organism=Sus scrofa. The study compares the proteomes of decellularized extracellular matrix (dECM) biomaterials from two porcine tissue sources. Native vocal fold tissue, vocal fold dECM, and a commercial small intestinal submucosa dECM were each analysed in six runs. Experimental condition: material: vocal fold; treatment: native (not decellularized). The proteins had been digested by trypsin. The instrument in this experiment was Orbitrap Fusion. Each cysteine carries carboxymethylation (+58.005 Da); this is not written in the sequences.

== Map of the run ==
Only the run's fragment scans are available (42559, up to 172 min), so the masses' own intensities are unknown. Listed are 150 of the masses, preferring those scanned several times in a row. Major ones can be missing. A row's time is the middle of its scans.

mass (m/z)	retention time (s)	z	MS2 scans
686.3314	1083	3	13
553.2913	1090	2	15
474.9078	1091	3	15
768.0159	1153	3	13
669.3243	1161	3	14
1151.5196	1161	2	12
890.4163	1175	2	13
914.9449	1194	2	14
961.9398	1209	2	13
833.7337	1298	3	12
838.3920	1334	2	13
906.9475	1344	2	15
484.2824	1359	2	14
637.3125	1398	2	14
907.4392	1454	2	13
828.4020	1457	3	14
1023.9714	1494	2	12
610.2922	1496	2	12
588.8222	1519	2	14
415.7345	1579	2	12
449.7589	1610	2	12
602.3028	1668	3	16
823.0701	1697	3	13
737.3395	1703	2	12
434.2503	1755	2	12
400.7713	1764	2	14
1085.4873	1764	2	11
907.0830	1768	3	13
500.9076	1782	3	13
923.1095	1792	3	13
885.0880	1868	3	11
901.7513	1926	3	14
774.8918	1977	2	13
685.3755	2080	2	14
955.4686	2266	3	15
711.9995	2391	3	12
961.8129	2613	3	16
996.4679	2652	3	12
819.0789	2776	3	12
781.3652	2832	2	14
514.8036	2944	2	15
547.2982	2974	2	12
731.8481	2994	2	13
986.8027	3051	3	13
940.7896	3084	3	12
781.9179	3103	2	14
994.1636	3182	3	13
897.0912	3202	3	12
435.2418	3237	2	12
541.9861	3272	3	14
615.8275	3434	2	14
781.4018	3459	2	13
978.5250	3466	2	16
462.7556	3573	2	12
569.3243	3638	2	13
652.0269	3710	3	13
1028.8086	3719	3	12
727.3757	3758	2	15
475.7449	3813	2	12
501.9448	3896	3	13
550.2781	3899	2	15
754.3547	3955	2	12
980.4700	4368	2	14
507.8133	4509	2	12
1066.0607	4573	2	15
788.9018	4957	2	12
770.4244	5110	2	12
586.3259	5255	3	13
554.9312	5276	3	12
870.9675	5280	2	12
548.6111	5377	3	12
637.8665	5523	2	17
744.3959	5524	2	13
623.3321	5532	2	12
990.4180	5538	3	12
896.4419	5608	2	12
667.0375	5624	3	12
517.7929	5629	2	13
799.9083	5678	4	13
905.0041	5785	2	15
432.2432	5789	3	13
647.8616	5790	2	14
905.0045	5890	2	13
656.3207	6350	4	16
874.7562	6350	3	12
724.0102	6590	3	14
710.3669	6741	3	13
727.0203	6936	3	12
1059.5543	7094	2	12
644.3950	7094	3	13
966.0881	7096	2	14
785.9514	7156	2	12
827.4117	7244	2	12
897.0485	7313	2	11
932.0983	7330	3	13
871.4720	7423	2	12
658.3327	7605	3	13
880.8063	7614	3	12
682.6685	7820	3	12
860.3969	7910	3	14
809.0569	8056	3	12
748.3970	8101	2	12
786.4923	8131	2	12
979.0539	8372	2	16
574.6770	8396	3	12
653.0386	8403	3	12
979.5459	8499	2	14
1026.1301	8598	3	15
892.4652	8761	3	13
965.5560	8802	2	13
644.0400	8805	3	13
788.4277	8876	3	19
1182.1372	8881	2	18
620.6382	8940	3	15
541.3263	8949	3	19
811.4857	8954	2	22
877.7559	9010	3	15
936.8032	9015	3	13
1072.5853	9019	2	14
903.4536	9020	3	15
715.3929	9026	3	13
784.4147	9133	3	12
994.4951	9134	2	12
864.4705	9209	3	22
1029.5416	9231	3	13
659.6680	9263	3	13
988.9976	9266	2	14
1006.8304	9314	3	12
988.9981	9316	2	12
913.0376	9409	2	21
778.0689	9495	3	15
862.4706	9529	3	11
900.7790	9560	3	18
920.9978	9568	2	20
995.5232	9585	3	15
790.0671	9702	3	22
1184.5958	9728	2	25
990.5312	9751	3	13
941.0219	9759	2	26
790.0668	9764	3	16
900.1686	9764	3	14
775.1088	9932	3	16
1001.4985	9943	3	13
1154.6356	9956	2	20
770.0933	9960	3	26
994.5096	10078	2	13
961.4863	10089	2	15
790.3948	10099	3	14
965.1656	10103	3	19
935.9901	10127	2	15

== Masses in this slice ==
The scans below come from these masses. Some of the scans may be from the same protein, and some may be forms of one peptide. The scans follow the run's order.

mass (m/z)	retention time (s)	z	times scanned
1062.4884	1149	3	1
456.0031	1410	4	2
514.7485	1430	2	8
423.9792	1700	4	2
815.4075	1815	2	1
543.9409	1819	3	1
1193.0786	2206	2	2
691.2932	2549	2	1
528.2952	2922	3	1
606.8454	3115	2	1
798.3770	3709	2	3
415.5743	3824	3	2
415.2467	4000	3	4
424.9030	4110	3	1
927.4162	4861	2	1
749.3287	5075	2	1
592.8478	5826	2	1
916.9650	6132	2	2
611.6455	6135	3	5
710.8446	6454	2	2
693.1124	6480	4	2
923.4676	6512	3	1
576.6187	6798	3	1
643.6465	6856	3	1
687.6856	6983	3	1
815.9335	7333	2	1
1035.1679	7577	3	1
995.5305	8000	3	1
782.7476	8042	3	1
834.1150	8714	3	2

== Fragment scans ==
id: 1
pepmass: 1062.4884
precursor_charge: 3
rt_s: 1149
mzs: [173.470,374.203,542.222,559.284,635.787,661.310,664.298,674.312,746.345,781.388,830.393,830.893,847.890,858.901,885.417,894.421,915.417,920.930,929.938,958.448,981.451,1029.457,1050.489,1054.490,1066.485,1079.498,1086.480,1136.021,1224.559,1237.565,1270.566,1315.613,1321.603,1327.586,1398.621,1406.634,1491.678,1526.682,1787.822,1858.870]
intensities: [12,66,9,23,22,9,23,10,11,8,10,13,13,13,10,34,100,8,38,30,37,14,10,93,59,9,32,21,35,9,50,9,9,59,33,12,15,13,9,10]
Likeliest peptide: no confident match

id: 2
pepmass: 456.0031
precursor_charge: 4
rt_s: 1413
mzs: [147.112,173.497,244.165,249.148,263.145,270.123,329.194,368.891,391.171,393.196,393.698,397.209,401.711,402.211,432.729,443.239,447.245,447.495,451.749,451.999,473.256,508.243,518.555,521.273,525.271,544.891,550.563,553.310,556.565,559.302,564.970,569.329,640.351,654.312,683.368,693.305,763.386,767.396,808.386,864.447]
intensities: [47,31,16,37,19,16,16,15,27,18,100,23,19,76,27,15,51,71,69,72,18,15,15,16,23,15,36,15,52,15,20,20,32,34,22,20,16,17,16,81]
Likeliest peptide: KIYHSSIKPLEQSYK [0.99]
Source protein: Sarcalumenin (SRL, F1RK48)
Peak assignments: 147.112 y1, 397.209 y3, 525.271 y4, 654.312 y5, 767.396 y6, 864.447 y7, 432.729 y7^2+, 553.310 y9^2+, 640.351 y11^2+, 564.970 y14^3+, 508.243 y4-17, 263.145 b4-17^2+, 451.749 precursor-17^4+, 451.999 precursor-17^4+ iso1

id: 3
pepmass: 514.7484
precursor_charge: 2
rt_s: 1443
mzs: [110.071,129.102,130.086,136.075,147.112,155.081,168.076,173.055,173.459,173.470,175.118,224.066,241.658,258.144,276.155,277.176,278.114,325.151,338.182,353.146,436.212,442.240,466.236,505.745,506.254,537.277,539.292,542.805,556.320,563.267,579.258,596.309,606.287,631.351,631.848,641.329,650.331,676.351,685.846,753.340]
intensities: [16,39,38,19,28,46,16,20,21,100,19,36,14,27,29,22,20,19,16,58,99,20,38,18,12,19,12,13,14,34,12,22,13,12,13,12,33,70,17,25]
Likeliest peptide: no reliable match

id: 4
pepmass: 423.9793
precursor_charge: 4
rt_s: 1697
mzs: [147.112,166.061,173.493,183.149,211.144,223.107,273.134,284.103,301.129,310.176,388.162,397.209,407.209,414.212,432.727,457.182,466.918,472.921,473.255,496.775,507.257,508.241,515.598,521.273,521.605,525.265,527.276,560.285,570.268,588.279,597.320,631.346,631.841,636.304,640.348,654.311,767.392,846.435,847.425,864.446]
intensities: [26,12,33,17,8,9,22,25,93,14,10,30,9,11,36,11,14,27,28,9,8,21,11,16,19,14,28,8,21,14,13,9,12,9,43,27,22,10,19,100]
Against scan 2, this peptide measures about 128.10 Da lighter. The peaks in common include that scan's y1, y3, y4, y5, y6, y7, y7^2+ and y11^2+.
Likeliest peptide: IYHSSIKPLEQSYK [0.99]
Source protein: Sarcalumenin (SRL, F1RK48)
Peak assignments: 147.112 y1, 310.176 y2, 397.209 y3, 525.265 y4, 654.311 y5, 767.392 y6, 864.446 y7, 432.727 y7^2+, 496.775 y8^2+, 640.348 y11^2+, 472.921 y12^3+, 527.276 y13^3+, 414.212 b3, 588.279 b5, 507.257 y4-18, 508.241 y4-17, 636.304 y5-18, 846.435 y7-18, 847.425 y7-17, 631.346 y11-18^2+, 631.841 y11-17^2+, 570.268 b5-18, 560.285 a5, 183.149 int. PL-28, 211.144 int. PL, 273.134 int. YH-28, 301.129 int. YH, 388.162 int. YHS, 473.255 y12^3+ iso1

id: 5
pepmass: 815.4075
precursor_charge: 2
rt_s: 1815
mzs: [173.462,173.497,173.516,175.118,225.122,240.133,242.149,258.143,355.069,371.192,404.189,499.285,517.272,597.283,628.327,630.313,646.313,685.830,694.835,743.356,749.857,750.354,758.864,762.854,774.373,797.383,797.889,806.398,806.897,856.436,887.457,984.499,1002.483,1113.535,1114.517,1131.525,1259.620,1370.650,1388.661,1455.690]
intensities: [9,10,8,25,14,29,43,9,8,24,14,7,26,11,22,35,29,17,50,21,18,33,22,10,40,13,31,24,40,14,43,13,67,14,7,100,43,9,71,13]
Likeliest peptide: LQEKEDLQELNDR [0.99]
Source protein: Prelamin-A/C (LMNA, Q3ZD69)
Peak assignments: 175.118 y1, 404.189 y3, 517.272 y4, 646.313 y5, 774.373 y6, 887.457 y7, 1002.483 y8, 1131.525 y9, 1259.620 y10, 630.313 y10^2+, 1388.661 y11, 694.835 y11^2+, 758.864 y12^2+, 242.149 b2, 371.192 b3, 499.285 b4, 628.327 b5, 743.356 b6, 856.436 b7, 984.499 b8, 1113.535 b9, 1455.690 b12, 1370.650 y11-18, 685.830 y11-18^2+, 749.857 y12-18^2+, 750.354 y12-17^2+, 225.122 b2-17, 806.398 precursor-18^2+, 806.897 precursor-17^2+, 240.133 int. EK-18, 258.143 int. EK

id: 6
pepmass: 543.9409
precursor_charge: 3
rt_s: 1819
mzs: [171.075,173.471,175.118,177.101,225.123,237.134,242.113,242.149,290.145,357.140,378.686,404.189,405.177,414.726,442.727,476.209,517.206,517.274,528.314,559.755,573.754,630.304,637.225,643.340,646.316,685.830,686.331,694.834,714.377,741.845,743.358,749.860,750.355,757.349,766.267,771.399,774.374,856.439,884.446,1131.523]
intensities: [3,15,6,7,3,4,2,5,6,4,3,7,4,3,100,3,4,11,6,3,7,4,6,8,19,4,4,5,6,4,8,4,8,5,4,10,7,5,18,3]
The same neutral mass as scan 5, in a different charge state and at about the same time. Shared peaks include that scan's y1, y3, y4, y5, y6, y9, y10^2+ and y11^2+.
Likeliest peptide: LQEKEDLQELNDR [0.99]
Source protein: Prelamin-A/C (LMNA, Q3ZD69)
Peak assignments: 175.118 y1, 290.145 y2, 404.189 y3, 517.274 y4, 646.316 y5, 774.374 y6, 1131.523 y9, 630.304 y10^2+, 694.834 y11^2+, 242.149 b2, 743.358 b6, 856.439 b7, 757.349 y6-17, 378.686 y6-18^2+, 685.830 y11-18^2+, 686.331 y11-17^2+, 749.860 y12-18^2+, 750.355 y12-17^2+, 225.123 b2-17

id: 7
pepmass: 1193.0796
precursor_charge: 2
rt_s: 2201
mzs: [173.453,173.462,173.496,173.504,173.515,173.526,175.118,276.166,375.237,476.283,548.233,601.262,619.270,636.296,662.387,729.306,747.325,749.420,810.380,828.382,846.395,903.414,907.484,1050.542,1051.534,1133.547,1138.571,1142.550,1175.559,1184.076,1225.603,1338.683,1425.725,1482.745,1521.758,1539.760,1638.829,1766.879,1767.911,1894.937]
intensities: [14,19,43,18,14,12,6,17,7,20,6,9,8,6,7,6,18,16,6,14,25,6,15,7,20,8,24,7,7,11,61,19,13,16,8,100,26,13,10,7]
Likeliest peptide: ASASSSGAQVGGSISSGSSASSVTVTR [0.99]
Source protein: Prelamin-A/C (LMNA, Q3ZD69)
Peak assignments: 175.118 y1, 276.166 y2, 375.237 y3, 476.283 y4, 662.387 y6, 749.420 y7, 907.484 y9, 1051.534 y11, 1138.571 y12, 1225.603 y13, 1338.683 y14, 1425.725 y15, 1482.745 y16, 1539.760 y17, 1638.829 y18, 1766.879 y19, 1894.937 y21, 548.233 b7, 619.270 b8, 747.325 b9, 846.395 b10, 903.414 b11, 1521.758 y17-18, 601.262 b8-18, 729.306 b9-18, 828.382 b10-18, 1142.550 b14-18, 1184.076 precursor-18^2+

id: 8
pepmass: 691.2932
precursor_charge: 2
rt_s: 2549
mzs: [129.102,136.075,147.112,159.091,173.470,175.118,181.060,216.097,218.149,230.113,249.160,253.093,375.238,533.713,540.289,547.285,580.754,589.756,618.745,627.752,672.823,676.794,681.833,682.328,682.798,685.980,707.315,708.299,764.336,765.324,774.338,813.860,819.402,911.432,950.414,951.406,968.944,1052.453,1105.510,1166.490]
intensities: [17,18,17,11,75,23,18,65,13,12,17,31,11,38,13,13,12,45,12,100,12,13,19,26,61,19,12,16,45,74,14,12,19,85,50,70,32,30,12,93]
Likeliest peptide: SQNTWGCGN[Deamidated]SLR [0.95]
Source protein: Prelamin-A/C (LMNA, Q3ZD69)
Peak assignments: 175.118 y1, 375.238 y3, 547.285 y5, 708.299 y6, 765.324 y7, 951.406 y8, 1052.453 y9, 1166.490 y10, 216.097 b2, 159.091 imm. W

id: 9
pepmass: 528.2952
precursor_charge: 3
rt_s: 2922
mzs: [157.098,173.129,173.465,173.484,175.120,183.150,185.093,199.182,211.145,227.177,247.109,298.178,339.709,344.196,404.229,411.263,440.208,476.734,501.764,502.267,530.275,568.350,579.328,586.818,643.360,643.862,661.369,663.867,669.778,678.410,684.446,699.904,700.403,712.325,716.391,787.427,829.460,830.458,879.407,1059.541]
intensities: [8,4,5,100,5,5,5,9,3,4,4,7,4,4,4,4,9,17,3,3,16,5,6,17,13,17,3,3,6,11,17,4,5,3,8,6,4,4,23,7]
Likeliest peptide: SPILLGSQAHQIYR [0.99]
Source protein: 3-hydroxyisobutyrate dehydrogenase, mitochondrial (HIBADH, A0A5G2QR28)
Peak assignments: 175.120 y1, 579.328 y4, 716.391 y5, 787.427 y6, 501.764 y8^2+, 1059.541 y9, 530.275 y9^2+, 586.818 y10^2+, 643.360 y11^2+, 699.904 y12^2+, 185.093 b2, 298.178 b3, 411.263 b4, 157.098 a2, 502.267 y8^2+ iso1, 643.862 y11^2+ iso1, 700.403 y12^2+ iso1

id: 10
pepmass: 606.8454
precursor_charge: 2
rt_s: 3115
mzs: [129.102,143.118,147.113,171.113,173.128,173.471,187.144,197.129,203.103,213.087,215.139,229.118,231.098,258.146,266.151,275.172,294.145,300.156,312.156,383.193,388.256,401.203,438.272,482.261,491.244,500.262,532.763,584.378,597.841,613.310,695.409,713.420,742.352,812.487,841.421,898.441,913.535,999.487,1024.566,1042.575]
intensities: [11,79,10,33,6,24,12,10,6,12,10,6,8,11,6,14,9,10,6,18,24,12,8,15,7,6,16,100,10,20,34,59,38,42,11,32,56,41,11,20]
Likeliest peptide: GLETVEPVLQK [0.99]
Source protein: Parotid secretory protein (A0A4X1T1Z0)
Peak assignments: 147.113 y1, 275.172 y2, 388.256 y3, 584.378 y5, 713.420 y6, 812.487 y7, 913.535 y8, 1042.575 y9, 171.113 b2, 300.156 b3, 401.203 b4, 129.102 y1-18, 258.146 y2-17, 695.409 y6-18, 1024.566 y9-18, 383.193 b4-18, 482.261 b5-18, 143.118 a2, 597.841 precursor-18^2+, 197.129 int. PV, 203.103 int. ET-28, 213.087 int. ET-18, 229.118 int. VE, 231.098 int. ET, 438.272 int. PVLQ

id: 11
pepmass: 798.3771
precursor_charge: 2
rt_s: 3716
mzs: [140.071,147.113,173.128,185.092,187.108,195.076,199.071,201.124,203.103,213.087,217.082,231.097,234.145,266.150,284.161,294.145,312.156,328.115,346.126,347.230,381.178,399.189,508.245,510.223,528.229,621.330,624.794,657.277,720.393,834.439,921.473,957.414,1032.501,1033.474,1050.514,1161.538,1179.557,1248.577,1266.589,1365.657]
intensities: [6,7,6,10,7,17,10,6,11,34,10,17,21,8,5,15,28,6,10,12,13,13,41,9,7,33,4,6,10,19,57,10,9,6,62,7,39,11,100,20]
Likeliest peptide: ETVSEESNVLCLSK [0.99]
Source protein: Elongation factor 2 (A0A8D1M3L4)
Peak assignments: 147.113 y1, 234.145 y2, 347.230 y3, 508.245 y4, 621.330 y5, 720.393 y6, 834.439 y7, 921.473 y8, 1050.514 y9, 1179.557 y10, 1266.589 y11, 1365.657 y12, 231.097 b2, 1032.501 y9-18, 1161.538 y10-18, 1248.577 y11-18, 624.794 y11-18^2+, 213.087 b2-18, 312.156 b3-18, 399.189 b4-18, 528.229 b5-18, 657.277 b6-18, 957.414 b9-18, 203.103 a2, 173.128 int. TV-28, 187.108 int. VS, 199.071 int. SE-18, 201.124 int. TV, 217.082 int. SE, 328.115 int. SEE-18, 346.126 int. SEE

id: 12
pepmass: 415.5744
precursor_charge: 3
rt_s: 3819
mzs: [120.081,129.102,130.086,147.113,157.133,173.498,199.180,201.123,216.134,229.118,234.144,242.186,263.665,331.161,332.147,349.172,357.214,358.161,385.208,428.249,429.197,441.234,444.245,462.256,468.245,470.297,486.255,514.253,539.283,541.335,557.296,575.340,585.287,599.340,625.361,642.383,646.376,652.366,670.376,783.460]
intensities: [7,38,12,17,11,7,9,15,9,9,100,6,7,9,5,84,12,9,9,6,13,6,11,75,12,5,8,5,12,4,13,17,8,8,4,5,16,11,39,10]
Likeliest peptide: LKDLEALLN[Deamidated]SK [0.99]
Source protein: Prelamin-A/C (LMNA, Q3ZD69)
Peak assignments: 147.113 y1, 234.144 y2, 349.172 y3, 462.256 y4, 575.340 y5, 646.376 y6, 242.186 b2, 357.214 b3, 470.297 b4, 599.340 b5, 670.376 b6, 783.460 b7, 129.102 y1-18, 130.086 y1-17, 216.134 y2-18, 331.161 y3-18, 332.147 y3-17, 444.245 y4-18, 652.366 b6-18, 642.383 a6, 201.123 int. DL-28, 229.118 int. DL, 358.161 int. DLE, 429.197 int. DLEA, 486.255 int. KDLE

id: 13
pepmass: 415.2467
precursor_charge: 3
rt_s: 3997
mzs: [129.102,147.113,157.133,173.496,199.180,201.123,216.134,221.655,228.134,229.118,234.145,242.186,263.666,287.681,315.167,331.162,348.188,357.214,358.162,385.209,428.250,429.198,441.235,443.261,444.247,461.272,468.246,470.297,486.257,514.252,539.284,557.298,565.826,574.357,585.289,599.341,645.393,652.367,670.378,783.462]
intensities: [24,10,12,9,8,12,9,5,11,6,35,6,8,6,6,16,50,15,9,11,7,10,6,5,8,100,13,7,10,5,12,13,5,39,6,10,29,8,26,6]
Relative to scan 12, the neutral mass is about 0.98 Da lighter. Recurring here: scan 12's b2, b3, b4, b5, b6, b7, y1 and y2. Shifted by that mass: scan 12's y3 to 348.188, y4 to 461.272, y5 to 574.357, y6 to 645.393.
Likeliest peptide: LKDLEALLNSK [0.99]
Source protein: Prelamin-A/C (LMNA, Q3ZD69)
Peak assignments: 147.113 y1, 234.145 y2, 348.188 y3, 461.272 y4, 574.357 y5, 287.681 y5^2+, 645.393 y6, 565.826 y10^2+, 242.186 b2, 357.214 b3, 470.297 b4, 599.341 b5, 670.378 b6, 783.462 b7, 129.102 y1-18, 216.134 y2-18, 331.162 y3-17, 443.261 y4-18, 444.247 y4-17, 652.367 b6-18, 201.123 int. DL-28, 228.134 int. LN, 229.118 int. DL, 315.167 int. LNS, 358.162 int. DLE, 428.250 int. LLNS, 429.198 int. DLEA, 486.257 int. KDLE

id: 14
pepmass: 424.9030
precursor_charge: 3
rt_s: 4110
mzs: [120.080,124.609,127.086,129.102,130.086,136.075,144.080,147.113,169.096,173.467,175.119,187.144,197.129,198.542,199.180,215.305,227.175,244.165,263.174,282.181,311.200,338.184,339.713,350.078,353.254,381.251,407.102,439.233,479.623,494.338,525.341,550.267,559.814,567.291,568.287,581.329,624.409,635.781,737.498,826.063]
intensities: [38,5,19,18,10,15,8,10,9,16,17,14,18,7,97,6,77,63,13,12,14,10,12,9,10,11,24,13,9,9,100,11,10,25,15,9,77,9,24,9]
Likeliest peptide: unassigned

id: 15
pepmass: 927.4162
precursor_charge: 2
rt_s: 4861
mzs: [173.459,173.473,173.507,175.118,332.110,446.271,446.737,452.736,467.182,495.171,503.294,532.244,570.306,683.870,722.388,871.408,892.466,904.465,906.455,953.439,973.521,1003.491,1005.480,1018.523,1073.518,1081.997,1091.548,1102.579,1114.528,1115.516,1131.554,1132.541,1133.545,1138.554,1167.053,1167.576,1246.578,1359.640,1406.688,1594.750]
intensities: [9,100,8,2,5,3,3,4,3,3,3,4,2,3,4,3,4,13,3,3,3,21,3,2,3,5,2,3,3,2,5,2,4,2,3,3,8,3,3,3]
Likeliest peptide: TDDYLDQPCLETINR [0.99]
Source protein: a variant or close relative of Rab GDP dissociation inhibitor beta (GDI2, Q6Q7J2)
Peak assignments: 175.118 y1, 503.294 y4, 1003.491 y8, 1131.554 y9, 1246.578 y10, 1359.640 y11, 332.110 b3, 495.171 b4, 1114.528 y9-17

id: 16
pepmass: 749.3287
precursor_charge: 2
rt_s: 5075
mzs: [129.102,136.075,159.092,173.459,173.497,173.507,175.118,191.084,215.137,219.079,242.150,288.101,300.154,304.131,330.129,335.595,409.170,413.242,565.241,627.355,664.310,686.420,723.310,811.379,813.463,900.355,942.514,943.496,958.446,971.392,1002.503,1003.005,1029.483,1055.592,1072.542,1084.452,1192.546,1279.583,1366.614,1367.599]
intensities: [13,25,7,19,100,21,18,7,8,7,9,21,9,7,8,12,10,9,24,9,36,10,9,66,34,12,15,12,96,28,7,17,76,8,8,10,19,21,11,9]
Likeliest peptide: MSSYAFFVQTCR [0.99]
Source protein: High mobility group protein B1 (HMGB1, P12682) (or a close relative)
Peak assignments: 175.118 y1, 565.241 y4, 664.310 y5, 811.379 y6, 958.446 y7, 1029.483 y8, 1192.546 y9, 1279.583 y10, 1366.614 y11, 219.079 b2, 288.101 b3-18, 191.084 a2, 409.170 int. SSYA, 136.075 imm. Y

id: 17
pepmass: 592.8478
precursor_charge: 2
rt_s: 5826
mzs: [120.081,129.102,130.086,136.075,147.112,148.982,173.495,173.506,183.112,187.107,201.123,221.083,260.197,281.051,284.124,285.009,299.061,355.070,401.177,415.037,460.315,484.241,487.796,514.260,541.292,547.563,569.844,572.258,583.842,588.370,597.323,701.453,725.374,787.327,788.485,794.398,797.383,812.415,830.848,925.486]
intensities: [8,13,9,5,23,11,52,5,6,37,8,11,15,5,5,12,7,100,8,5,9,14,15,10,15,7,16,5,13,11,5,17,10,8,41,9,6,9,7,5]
Likeliest peptide: [Formyl]-LVENLGASLLK [0.90]
Source protein: Parotid secretory protein (A0A4X1T1Z0)
Peak assignments: 147.112 y1, 260.197 y2, 460.315 y4, 588.370 y6, 701.453 y7, 484.241 b4, 597.323 b5, 725.374 b7, 812.415 b8, 925.486 b9, 129.102 y1-18, 130.086 y1-17, 794.398 b8-18, 583.842 precursor-18^2+

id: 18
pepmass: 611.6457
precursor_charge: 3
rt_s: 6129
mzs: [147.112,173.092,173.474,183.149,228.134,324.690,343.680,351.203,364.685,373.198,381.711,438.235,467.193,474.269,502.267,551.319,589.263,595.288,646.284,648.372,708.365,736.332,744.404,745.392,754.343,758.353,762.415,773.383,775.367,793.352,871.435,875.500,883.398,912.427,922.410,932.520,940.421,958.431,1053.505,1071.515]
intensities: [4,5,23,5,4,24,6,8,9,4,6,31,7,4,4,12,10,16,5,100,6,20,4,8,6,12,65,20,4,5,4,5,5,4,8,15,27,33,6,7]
Likeliest peptide: EAYKDFFGINPISGFK [0.99]
Source protein: Sarcalumenin (SRL, F1RK48)
Peak assignments: 147.112 y1, 351.203 y3, 438.235 y4, 551.319 y5, 648.372 y6, 324.690 y6^2+, 762.415 y7, 381.711 y7^2+, 875.500 y8, 932.520 y9, 754.343 b6, 958.431 b8, 1071.515 b9, 744.404 y7-18, 745.392 y7-17, 373.198 y7-17^2+, 589.263 b5-18, 736.332 b6-18, 883.398 b7-18, 940.421 b8-18, 1053.505 b9-18, 173.092 a2, 228.134 int. IN, 467.193 int. DFFG, 502.267 int. PISGF

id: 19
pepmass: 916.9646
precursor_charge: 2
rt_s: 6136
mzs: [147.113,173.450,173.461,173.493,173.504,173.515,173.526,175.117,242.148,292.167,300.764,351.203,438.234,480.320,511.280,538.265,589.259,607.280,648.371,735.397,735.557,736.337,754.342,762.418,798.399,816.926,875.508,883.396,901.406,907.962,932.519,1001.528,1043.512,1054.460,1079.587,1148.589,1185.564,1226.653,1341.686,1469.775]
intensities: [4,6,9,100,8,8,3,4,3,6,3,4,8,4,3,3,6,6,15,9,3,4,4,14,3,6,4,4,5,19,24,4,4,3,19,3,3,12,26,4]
Same neutral mass as scan 18, in a different charge state and at about the same time. Recurring here: scan 18's b6, y1, y3, y4, y6, y7, y8 and y9.
Likeliest peptide: EAYKDFFGINPISGFK [0.99]
Source protein: Sarcalumenin (SRL, F1RK48)
Peak assignments: 147.113 y1, 351.203 y3, 438.234 y4, 648.371 y6, 762.418 y7, 875.508 y8, 932.519 y9, 1079.587 y10, 1226.653 y11, 1341.686 y12, 1469.775 y13, 735.397 y13^2+, 816.926 y14^2+, 607.280 b5, 754.342 b6, 901.406 b7, 1185.564 b10, 589.259 b5-18, 736.337 b6-18, 883.396 b7-18, 907.962 precursor-18^2+, 292.167 int. YK, 538.265 int. KDFF

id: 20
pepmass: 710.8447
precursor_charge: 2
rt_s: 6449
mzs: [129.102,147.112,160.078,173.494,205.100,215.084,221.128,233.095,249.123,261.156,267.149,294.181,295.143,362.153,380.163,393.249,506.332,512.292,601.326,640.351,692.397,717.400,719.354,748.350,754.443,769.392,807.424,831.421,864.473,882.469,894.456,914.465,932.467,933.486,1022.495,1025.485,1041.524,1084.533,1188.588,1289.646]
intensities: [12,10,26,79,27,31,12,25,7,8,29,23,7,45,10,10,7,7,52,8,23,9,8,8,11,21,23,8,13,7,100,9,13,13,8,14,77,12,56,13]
Likeliest peptide: MTFFSDGELVFK [0.99]
Source protein: Sarcalumenin (SRL, F1RK48)
Peak assignments: 147.112 y1, 294.181 y2, 393.249 y3, 506.332 y4, 692.397 y6, 807.424 y7, 894.456 y8, 1041.524 y9, 1188.588 y10, 1289.646 y11, 233.095 b2, 380.163 b3, 129.102 y1-18, 215.084 b2-18, 362.153 b3-18, 205.100 a2, 221.128 int. TF-28, 249.123 int. TF, 267.149 int. FF-28, 295.143 int. FF

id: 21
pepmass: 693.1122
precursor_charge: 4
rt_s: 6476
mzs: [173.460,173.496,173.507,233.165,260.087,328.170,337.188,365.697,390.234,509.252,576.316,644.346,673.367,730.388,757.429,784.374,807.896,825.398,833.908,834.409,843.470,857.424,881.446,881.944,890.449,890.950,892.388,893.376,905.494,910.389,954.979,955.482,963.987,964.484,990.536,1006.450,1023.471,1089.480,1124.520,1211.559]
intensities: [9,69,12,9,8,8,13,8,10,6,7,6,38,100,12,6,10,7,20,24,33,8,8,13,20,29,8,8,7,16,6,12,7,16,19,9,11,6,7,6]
Likeliest peptide: QHEITDGEITSKPMVLFLGPWSVGK [0.99]
Source protein: Sarcalumenin (SRL, F1RK48)
Peak assignments: 390.234 y4, 576.316 y5, 673.367 y6, 337.188 y6^2+, 730.388 y7, 365.697 y7^2+, 843.470 y8, 990.536 y9, 910.389 b8, 1023.471 b9, 1124.520 b10, 1211.559 b11, 784.374 b14^2+, 833.908 b15^2+, 890.449 b16^2+, 963.987 b17^2+, 1006.450 b9-17, 825.398 b15-17^2+, 881.446 b16-18^2+, 881.944 b16-17^2+, 954.979 b17-18^2+, 328.170 int. PMV, 834.409 b15^2+ iso1, 890.950 b16^2+ iso1, 955.482 b17-18^2+ iso1

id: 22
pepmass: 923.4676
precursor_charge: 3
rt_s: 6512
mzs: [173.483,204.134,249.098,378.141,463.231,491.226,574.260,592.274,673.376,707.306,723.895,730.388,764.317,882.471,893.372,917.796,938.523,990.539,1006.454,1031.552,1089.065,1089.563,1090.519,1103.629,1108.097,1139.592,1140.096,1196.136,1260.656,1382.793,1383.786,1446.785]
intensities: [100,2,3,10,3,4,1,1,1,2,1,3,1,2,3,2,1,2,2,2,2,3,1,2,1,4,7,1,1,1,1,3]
Against scan 21, this peptide measures about 1.04 Da lighter. Shared peaks include scan 21's y6, y7 and y9.
Likeliest peptide: [Gln->pyro-Glu]-QHEITDGEITSKPM[Oxidation]VLFLGPWSVGK [0.99]
Source protein: Sarcalumenin (SRL, F1RK48)
Peak assignments: 204.134 y2, 673.376 y6, 730.388 y7, 990.539 y9, 1103.629 y10, 1446.785 y13, 723.895 y13^2+, 938.523 y17^2+, 1031.552 y19^2+, 1089.065 y20^2+, 1139.592 y21^2+, 1196.136 y22^2+, 1260.656 y23^2+, 249.098 b2, 378.141 b3, 491.226 b4, 592.274 b5, 707.306 b6, 764.317 b7, 893.372 b8, 1006.454 b9, 1382.793 y13-64, 574.260 b5-18, 463.231 a4, 917.796 precursor-17^3+, 1089.563 y20^2+ iso1, 1140.096 y21^2+ iso1, 1383.786 y13-64 iso1

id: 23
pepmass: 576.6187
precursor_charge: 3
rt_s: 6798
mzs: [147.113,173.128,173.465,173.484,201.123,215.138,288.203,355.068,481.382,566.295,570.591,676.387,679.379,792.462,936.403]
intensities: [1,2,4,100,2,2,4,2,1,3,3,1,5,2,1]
Likeliest peptide: TVQGCFNQLLYDIR [0.90]
Source protein: Tetraspanin-1 (A0A8D1JIX7)
Peak assignments: 288.203 y2, 566.295 y4, 679.379 y5, 792.462 y6, 201.123 b2, 173.128 a2

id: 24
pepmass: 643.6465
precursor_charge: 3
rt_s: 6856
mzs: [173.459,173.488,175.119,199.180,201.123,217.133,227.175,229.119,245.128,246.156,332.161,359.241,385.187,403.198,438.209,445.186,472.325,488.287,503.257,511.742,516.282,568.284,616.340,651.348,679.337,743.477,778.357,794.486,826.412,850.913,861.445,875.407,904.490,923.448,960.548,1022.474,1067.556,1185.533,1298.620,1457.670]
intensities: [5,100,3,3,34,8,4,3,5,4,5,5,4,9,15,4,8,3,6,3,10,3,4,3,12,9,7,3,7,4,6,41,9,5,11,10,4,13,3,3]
Likeliest peptide: DIPFSAIYFPVYAHCK [0.85] or other [0.15]
Source protein: Solute carrier family 25 member 12 (SLC25A12, A0A8D1PGY1)
Peak assignments: 445.186 y3, 778.357 y6, 875.407 y7, 438.209 y7^2+, 1022.474 y8, 511.742 y8^2+, 1185.533 y9, 1298.620 y10, 850.913 y14^2+, 229.119 b2, 201.123 a2, 332.161 int. PFS, 403.198 int. PFSA, 516.282 int. PFSAI, 568.284 int. PVYAH
Another precursor seems to contribute: VGLTNYAAAYCTGLLLAR/3 at m/z 643.34, with 175.119 y1, 246.156 y2, 359.241 y3, 472.325 y4, 743.477 y7, 861.445 b9, 904.490 y8, 1067.556 y9

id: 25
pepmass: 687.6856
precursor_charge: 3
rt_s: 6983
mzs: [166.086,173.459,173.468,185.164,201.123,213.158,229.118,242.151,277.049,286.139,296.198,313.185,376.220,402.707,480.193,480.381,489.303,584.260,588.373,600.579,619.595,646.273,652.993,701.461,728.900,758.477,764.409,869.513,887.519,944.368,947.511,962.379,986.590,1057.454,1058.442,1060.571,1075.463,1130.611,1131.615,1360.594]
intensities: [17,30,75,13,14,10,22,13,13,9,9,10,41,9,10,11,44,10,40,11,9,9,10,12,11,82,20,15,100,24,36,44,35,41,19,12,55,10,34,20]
Likeliest peptide: LGGTIDDCELVEGLVLTQK [0.90]
Source protein: T-complex protein 1 subunit delta (CCT4, A0A8D0KG77)
Peak assignments: 376.220 y3, 489.303 y4, 588.373 y5, 701.461 y6, 758.477 y7, 887.519 y8, 986.590 y9, 962.379 b9, 1075.463 b10, 1360.594 b13, 869.513 y8-18, 944.368 b9-18, 1057.454 b10-18, 201.123 int. ID-28, 229.118 int. ID, 277.049 int. DC, 286.139 int. VEG

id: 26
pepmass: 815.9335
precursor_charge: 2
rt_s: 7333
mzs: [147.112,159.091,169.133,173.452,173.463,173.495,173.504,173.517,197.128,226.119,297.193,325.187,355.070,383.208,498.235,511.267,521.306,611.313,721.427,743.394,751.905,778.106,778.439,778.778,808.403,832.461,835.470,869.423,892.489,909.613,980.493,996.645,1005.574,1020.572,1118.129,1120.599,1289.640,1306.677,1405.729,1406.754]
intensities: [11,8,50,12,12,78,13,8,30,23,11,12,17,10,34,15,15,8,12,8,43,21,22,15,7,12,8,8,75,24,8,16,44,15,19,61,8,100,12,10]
Likeliest peptide: GAPVWDLGNSLNFLK [0.99]
Source protein: Sulfhydryl oxidase (A0A8D0YZU2)
Peak assignments: 147.112 y1, 521.306 y4, 721.427 y6, 835.470 y7, 892.489 y8, 1005.574 y9, 1120.599 y10, 1306.677 y11, 751.905 y13^2+, 226.119 b3, 325.187 b4, 511.267 b5, 1289.640 y11-17, 743.394 y13-17^2+, 297.193 a4, 169.133 int. PV-28, 197.128 int. PV, 383.208 int. PVW, 498.235 int. PVWD, 159.091 imm. W

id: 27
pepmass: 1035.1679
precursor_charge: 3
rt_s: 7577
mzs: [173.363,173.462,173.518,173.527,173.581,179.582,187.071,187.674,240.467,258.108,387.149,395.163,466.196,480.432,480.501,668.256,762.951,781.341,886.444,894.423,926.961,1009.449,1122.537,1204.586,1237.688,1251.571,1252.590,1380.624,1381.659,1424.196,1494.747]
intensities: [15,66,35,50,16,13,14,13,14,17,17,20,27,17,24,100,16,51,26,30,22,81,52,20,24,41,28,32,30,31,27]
Likeliest peptide: DAAPVLEGLKEEEITQEEIDLLSDACSK [0.99]
Source protein: Mitochondrial proton/calcium exchanger protein (A0A4X1T0Y5)
Peak assignments: 395.163 y3, 466.196 y4, 668.256 y6, 781.341 y7, 894.423 y8, 1009.449 y9, 1122.537 y10, 1251.571 y11, 1380.624 y12, 1204.586 y21^2+, 187.071 b2, 258.108 b3, 1381.659 b13, 1494.747 b14, 926.961 b17^2+, 387.149 int. QEE

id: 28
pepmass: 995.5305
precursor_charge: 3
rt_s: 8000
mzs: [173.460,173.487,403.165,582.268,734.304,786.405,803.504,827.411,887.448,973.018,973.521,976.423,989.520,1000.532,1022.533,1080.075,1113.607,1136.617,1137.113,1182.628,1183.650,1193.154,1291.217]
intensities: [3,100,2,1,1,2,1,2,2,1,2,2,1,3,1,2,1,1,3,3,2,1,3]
Likeliest peptide: QCLPVLLDVGTNNEELLRDPLYIGLK isolated at M+1 [0.60] or other [0.40]
Source protein: Malic enzyme (A0A8D0P6J2), if the peptide is right
Peak assignments: 803.504 y7, 973.018 y17^2+, 1080.075 y19^2+, 1136.617 y20^2+, 1193.154 y21^2+, 1291.217 y23^2+, 403.165 b3, 582.268 b5-17, 1022.533 b9-17, 989.520 precursor-17^3+, 973.521 y17^2+ iso1, 1137.113 y20^2+ iso1

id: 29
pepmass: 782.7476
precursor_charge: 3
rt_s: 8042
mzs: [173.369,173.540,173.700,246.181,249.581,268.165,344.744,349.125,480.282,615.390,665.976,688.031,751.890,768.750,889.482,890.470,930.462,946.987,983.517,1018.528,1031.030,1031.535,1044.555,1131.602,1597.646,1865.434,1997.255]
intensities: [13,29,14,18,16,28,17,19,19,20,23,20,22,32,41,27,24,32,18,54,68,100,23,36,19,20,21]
Likeliest peptide: ATLPAFDKEELLECIQQLVK [0.90]
Source protein: Branched-chain-amino-acid aminotransferase (BCAT1, A0A8D1PFG1)
Peak assignments: 246.181 y2, 615.390 y5, 889.482 y7, 1018.528 y8, 1131.602 y9, 751.890 y12^2+, 946.987 y15^2+, 1031.030 y17^2+, 930.462 b16^2+, 268.165 b3-18, 1031.535 y17^2+ iso1

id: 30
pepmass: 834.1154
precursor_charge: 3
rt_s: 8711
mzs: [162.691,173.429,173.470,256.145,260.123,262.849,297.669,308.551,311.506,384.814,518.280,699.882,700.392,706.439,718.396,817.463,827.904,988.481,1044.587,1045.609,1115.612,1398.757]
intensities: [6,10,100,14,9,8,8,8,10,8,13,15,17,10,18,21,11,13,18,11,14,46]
Likeliest peptide: AVNSVASTTGTLPWANLVSILEEK [0.90]
Source protein: Formin homology 2 domain containing 1 (FHOD1, A0A8W4F971)
Peak assignments: 518.280 y4, 718.396 y6, 817.463 y7, 1044.587 y9, 1398.757 y12, 699.882 y12^2+, 260.123 int. AST

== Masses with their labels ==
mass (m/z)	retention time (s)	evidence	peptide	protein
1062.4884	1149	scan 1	no label	-
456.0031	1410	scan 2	KIYHSSIKPLEQSYK	SRL
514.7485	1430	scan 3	no label	-
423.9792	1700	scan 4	IYHSSIKPLEQSYK	SRL
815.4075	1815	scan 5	LQEKEDLQELNDR	LMNA
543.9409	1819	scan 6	LQEKEDLQELNDR	LMNA
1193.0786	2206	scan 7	ASASSSGAQVGGSISSGSSASSVTVTR	LMNA
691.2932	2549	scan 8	SQNTWGCGN[Deamidated]SLR	LMNA
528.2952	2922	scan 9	SPILLGSQAHQIYR	HIBADH
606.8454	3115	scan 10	GLETVEPVLQK	Parotid secretory protein (A0A4X1T1Z0)
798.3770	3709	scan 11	ETVSEESNVLCLSK	Elongation factor 2 (A0A8D1M3L4)
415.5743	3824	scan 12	LKDLEALLN[Deamidated]SK	LMNA
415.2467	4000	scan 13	LKDLEALLNSK	LMNA
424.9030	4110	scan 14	no label	-
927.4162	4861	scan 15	TDDYLDQPCLETINR	a variant or close relative of GDI2
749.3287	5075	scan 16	MSSYAFFVQTCR	HMGB1 (or a close relative)
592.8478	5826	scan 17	[Formyl]-LVENLGASLLK	Parotid secretory protein (A0A4X1T1Z0)
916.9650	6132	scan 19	EAYKDFFGINPISGFK	SRL
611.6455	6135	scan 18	EAYKDFFGINPISGFK	SRL
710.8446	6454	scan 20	MTFFSDGELVFK	SRL
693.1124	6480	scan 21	QHEITDGEITSKPMVLFLGPWSVGK	SRL
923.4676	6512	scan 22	[Gln->pyro-Glu]-QHEITDGEITSKPM[Oxidation]VLFLGPWSVGK	SRL
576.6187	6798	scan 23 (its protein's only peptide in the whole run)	TVQGCFNQLLYDIR	Tetraspanin-1 (A0A8D1JIX7) (rests on one peptide)
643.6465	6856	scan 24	DIPFSAIYFPVYAHCK	SLC25A12
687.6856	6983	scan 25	LGGTIDDCELVEGLVLTQK	CCT4
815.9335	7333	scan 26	GAPVWDLGNSLNFLK	Sulfhydryl oxidase (A0A8D0YZU2)
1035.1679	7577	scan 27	DAAPVLEGLKEEEITQEEIDLLSDACSK	Mitochondrial proton/calcium exchanger protein (A0A4X1T0Y5)
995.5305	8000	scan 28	QCLPVLLDVGTNNEELLRDPLYIGLK isolated at M+1 (uncertain)	Malic enzyme (A0A8D0P6J2), if the peptide is right
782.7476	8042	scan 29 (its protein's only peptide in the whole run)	ATLPAFDKEELLECIQQLVK	BCAT1 (rests on one peptide)
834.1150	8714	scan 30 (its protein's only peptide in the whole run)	AVNSVASTTGTLPWANLVSILEEK	FHOD1 (rests on one peptide)

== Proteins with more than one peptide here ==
- Scans 2, 4, 18, 19, 20, 21 and 22: 5 peptides of Sarcalumenin (SRL, F1RK48). These scans cover residues 393-407, 413-437, 689-700 and 730-745 of its 804 residues.
- Scans 5, 6, 7, 8, 12 and 13: 4 peptides of Prelamin-A/C (LMNA, Q3ZD69). These scans cover residues 29-41, 134-144, 516-527 and 598-624 of its 664 residues.
- Scans 10 and 17: 2 peptides of Parotid secretory protein (A0A4X1T1Z0). These scans cover residues 43-53 and 219-229 of its 238 residues.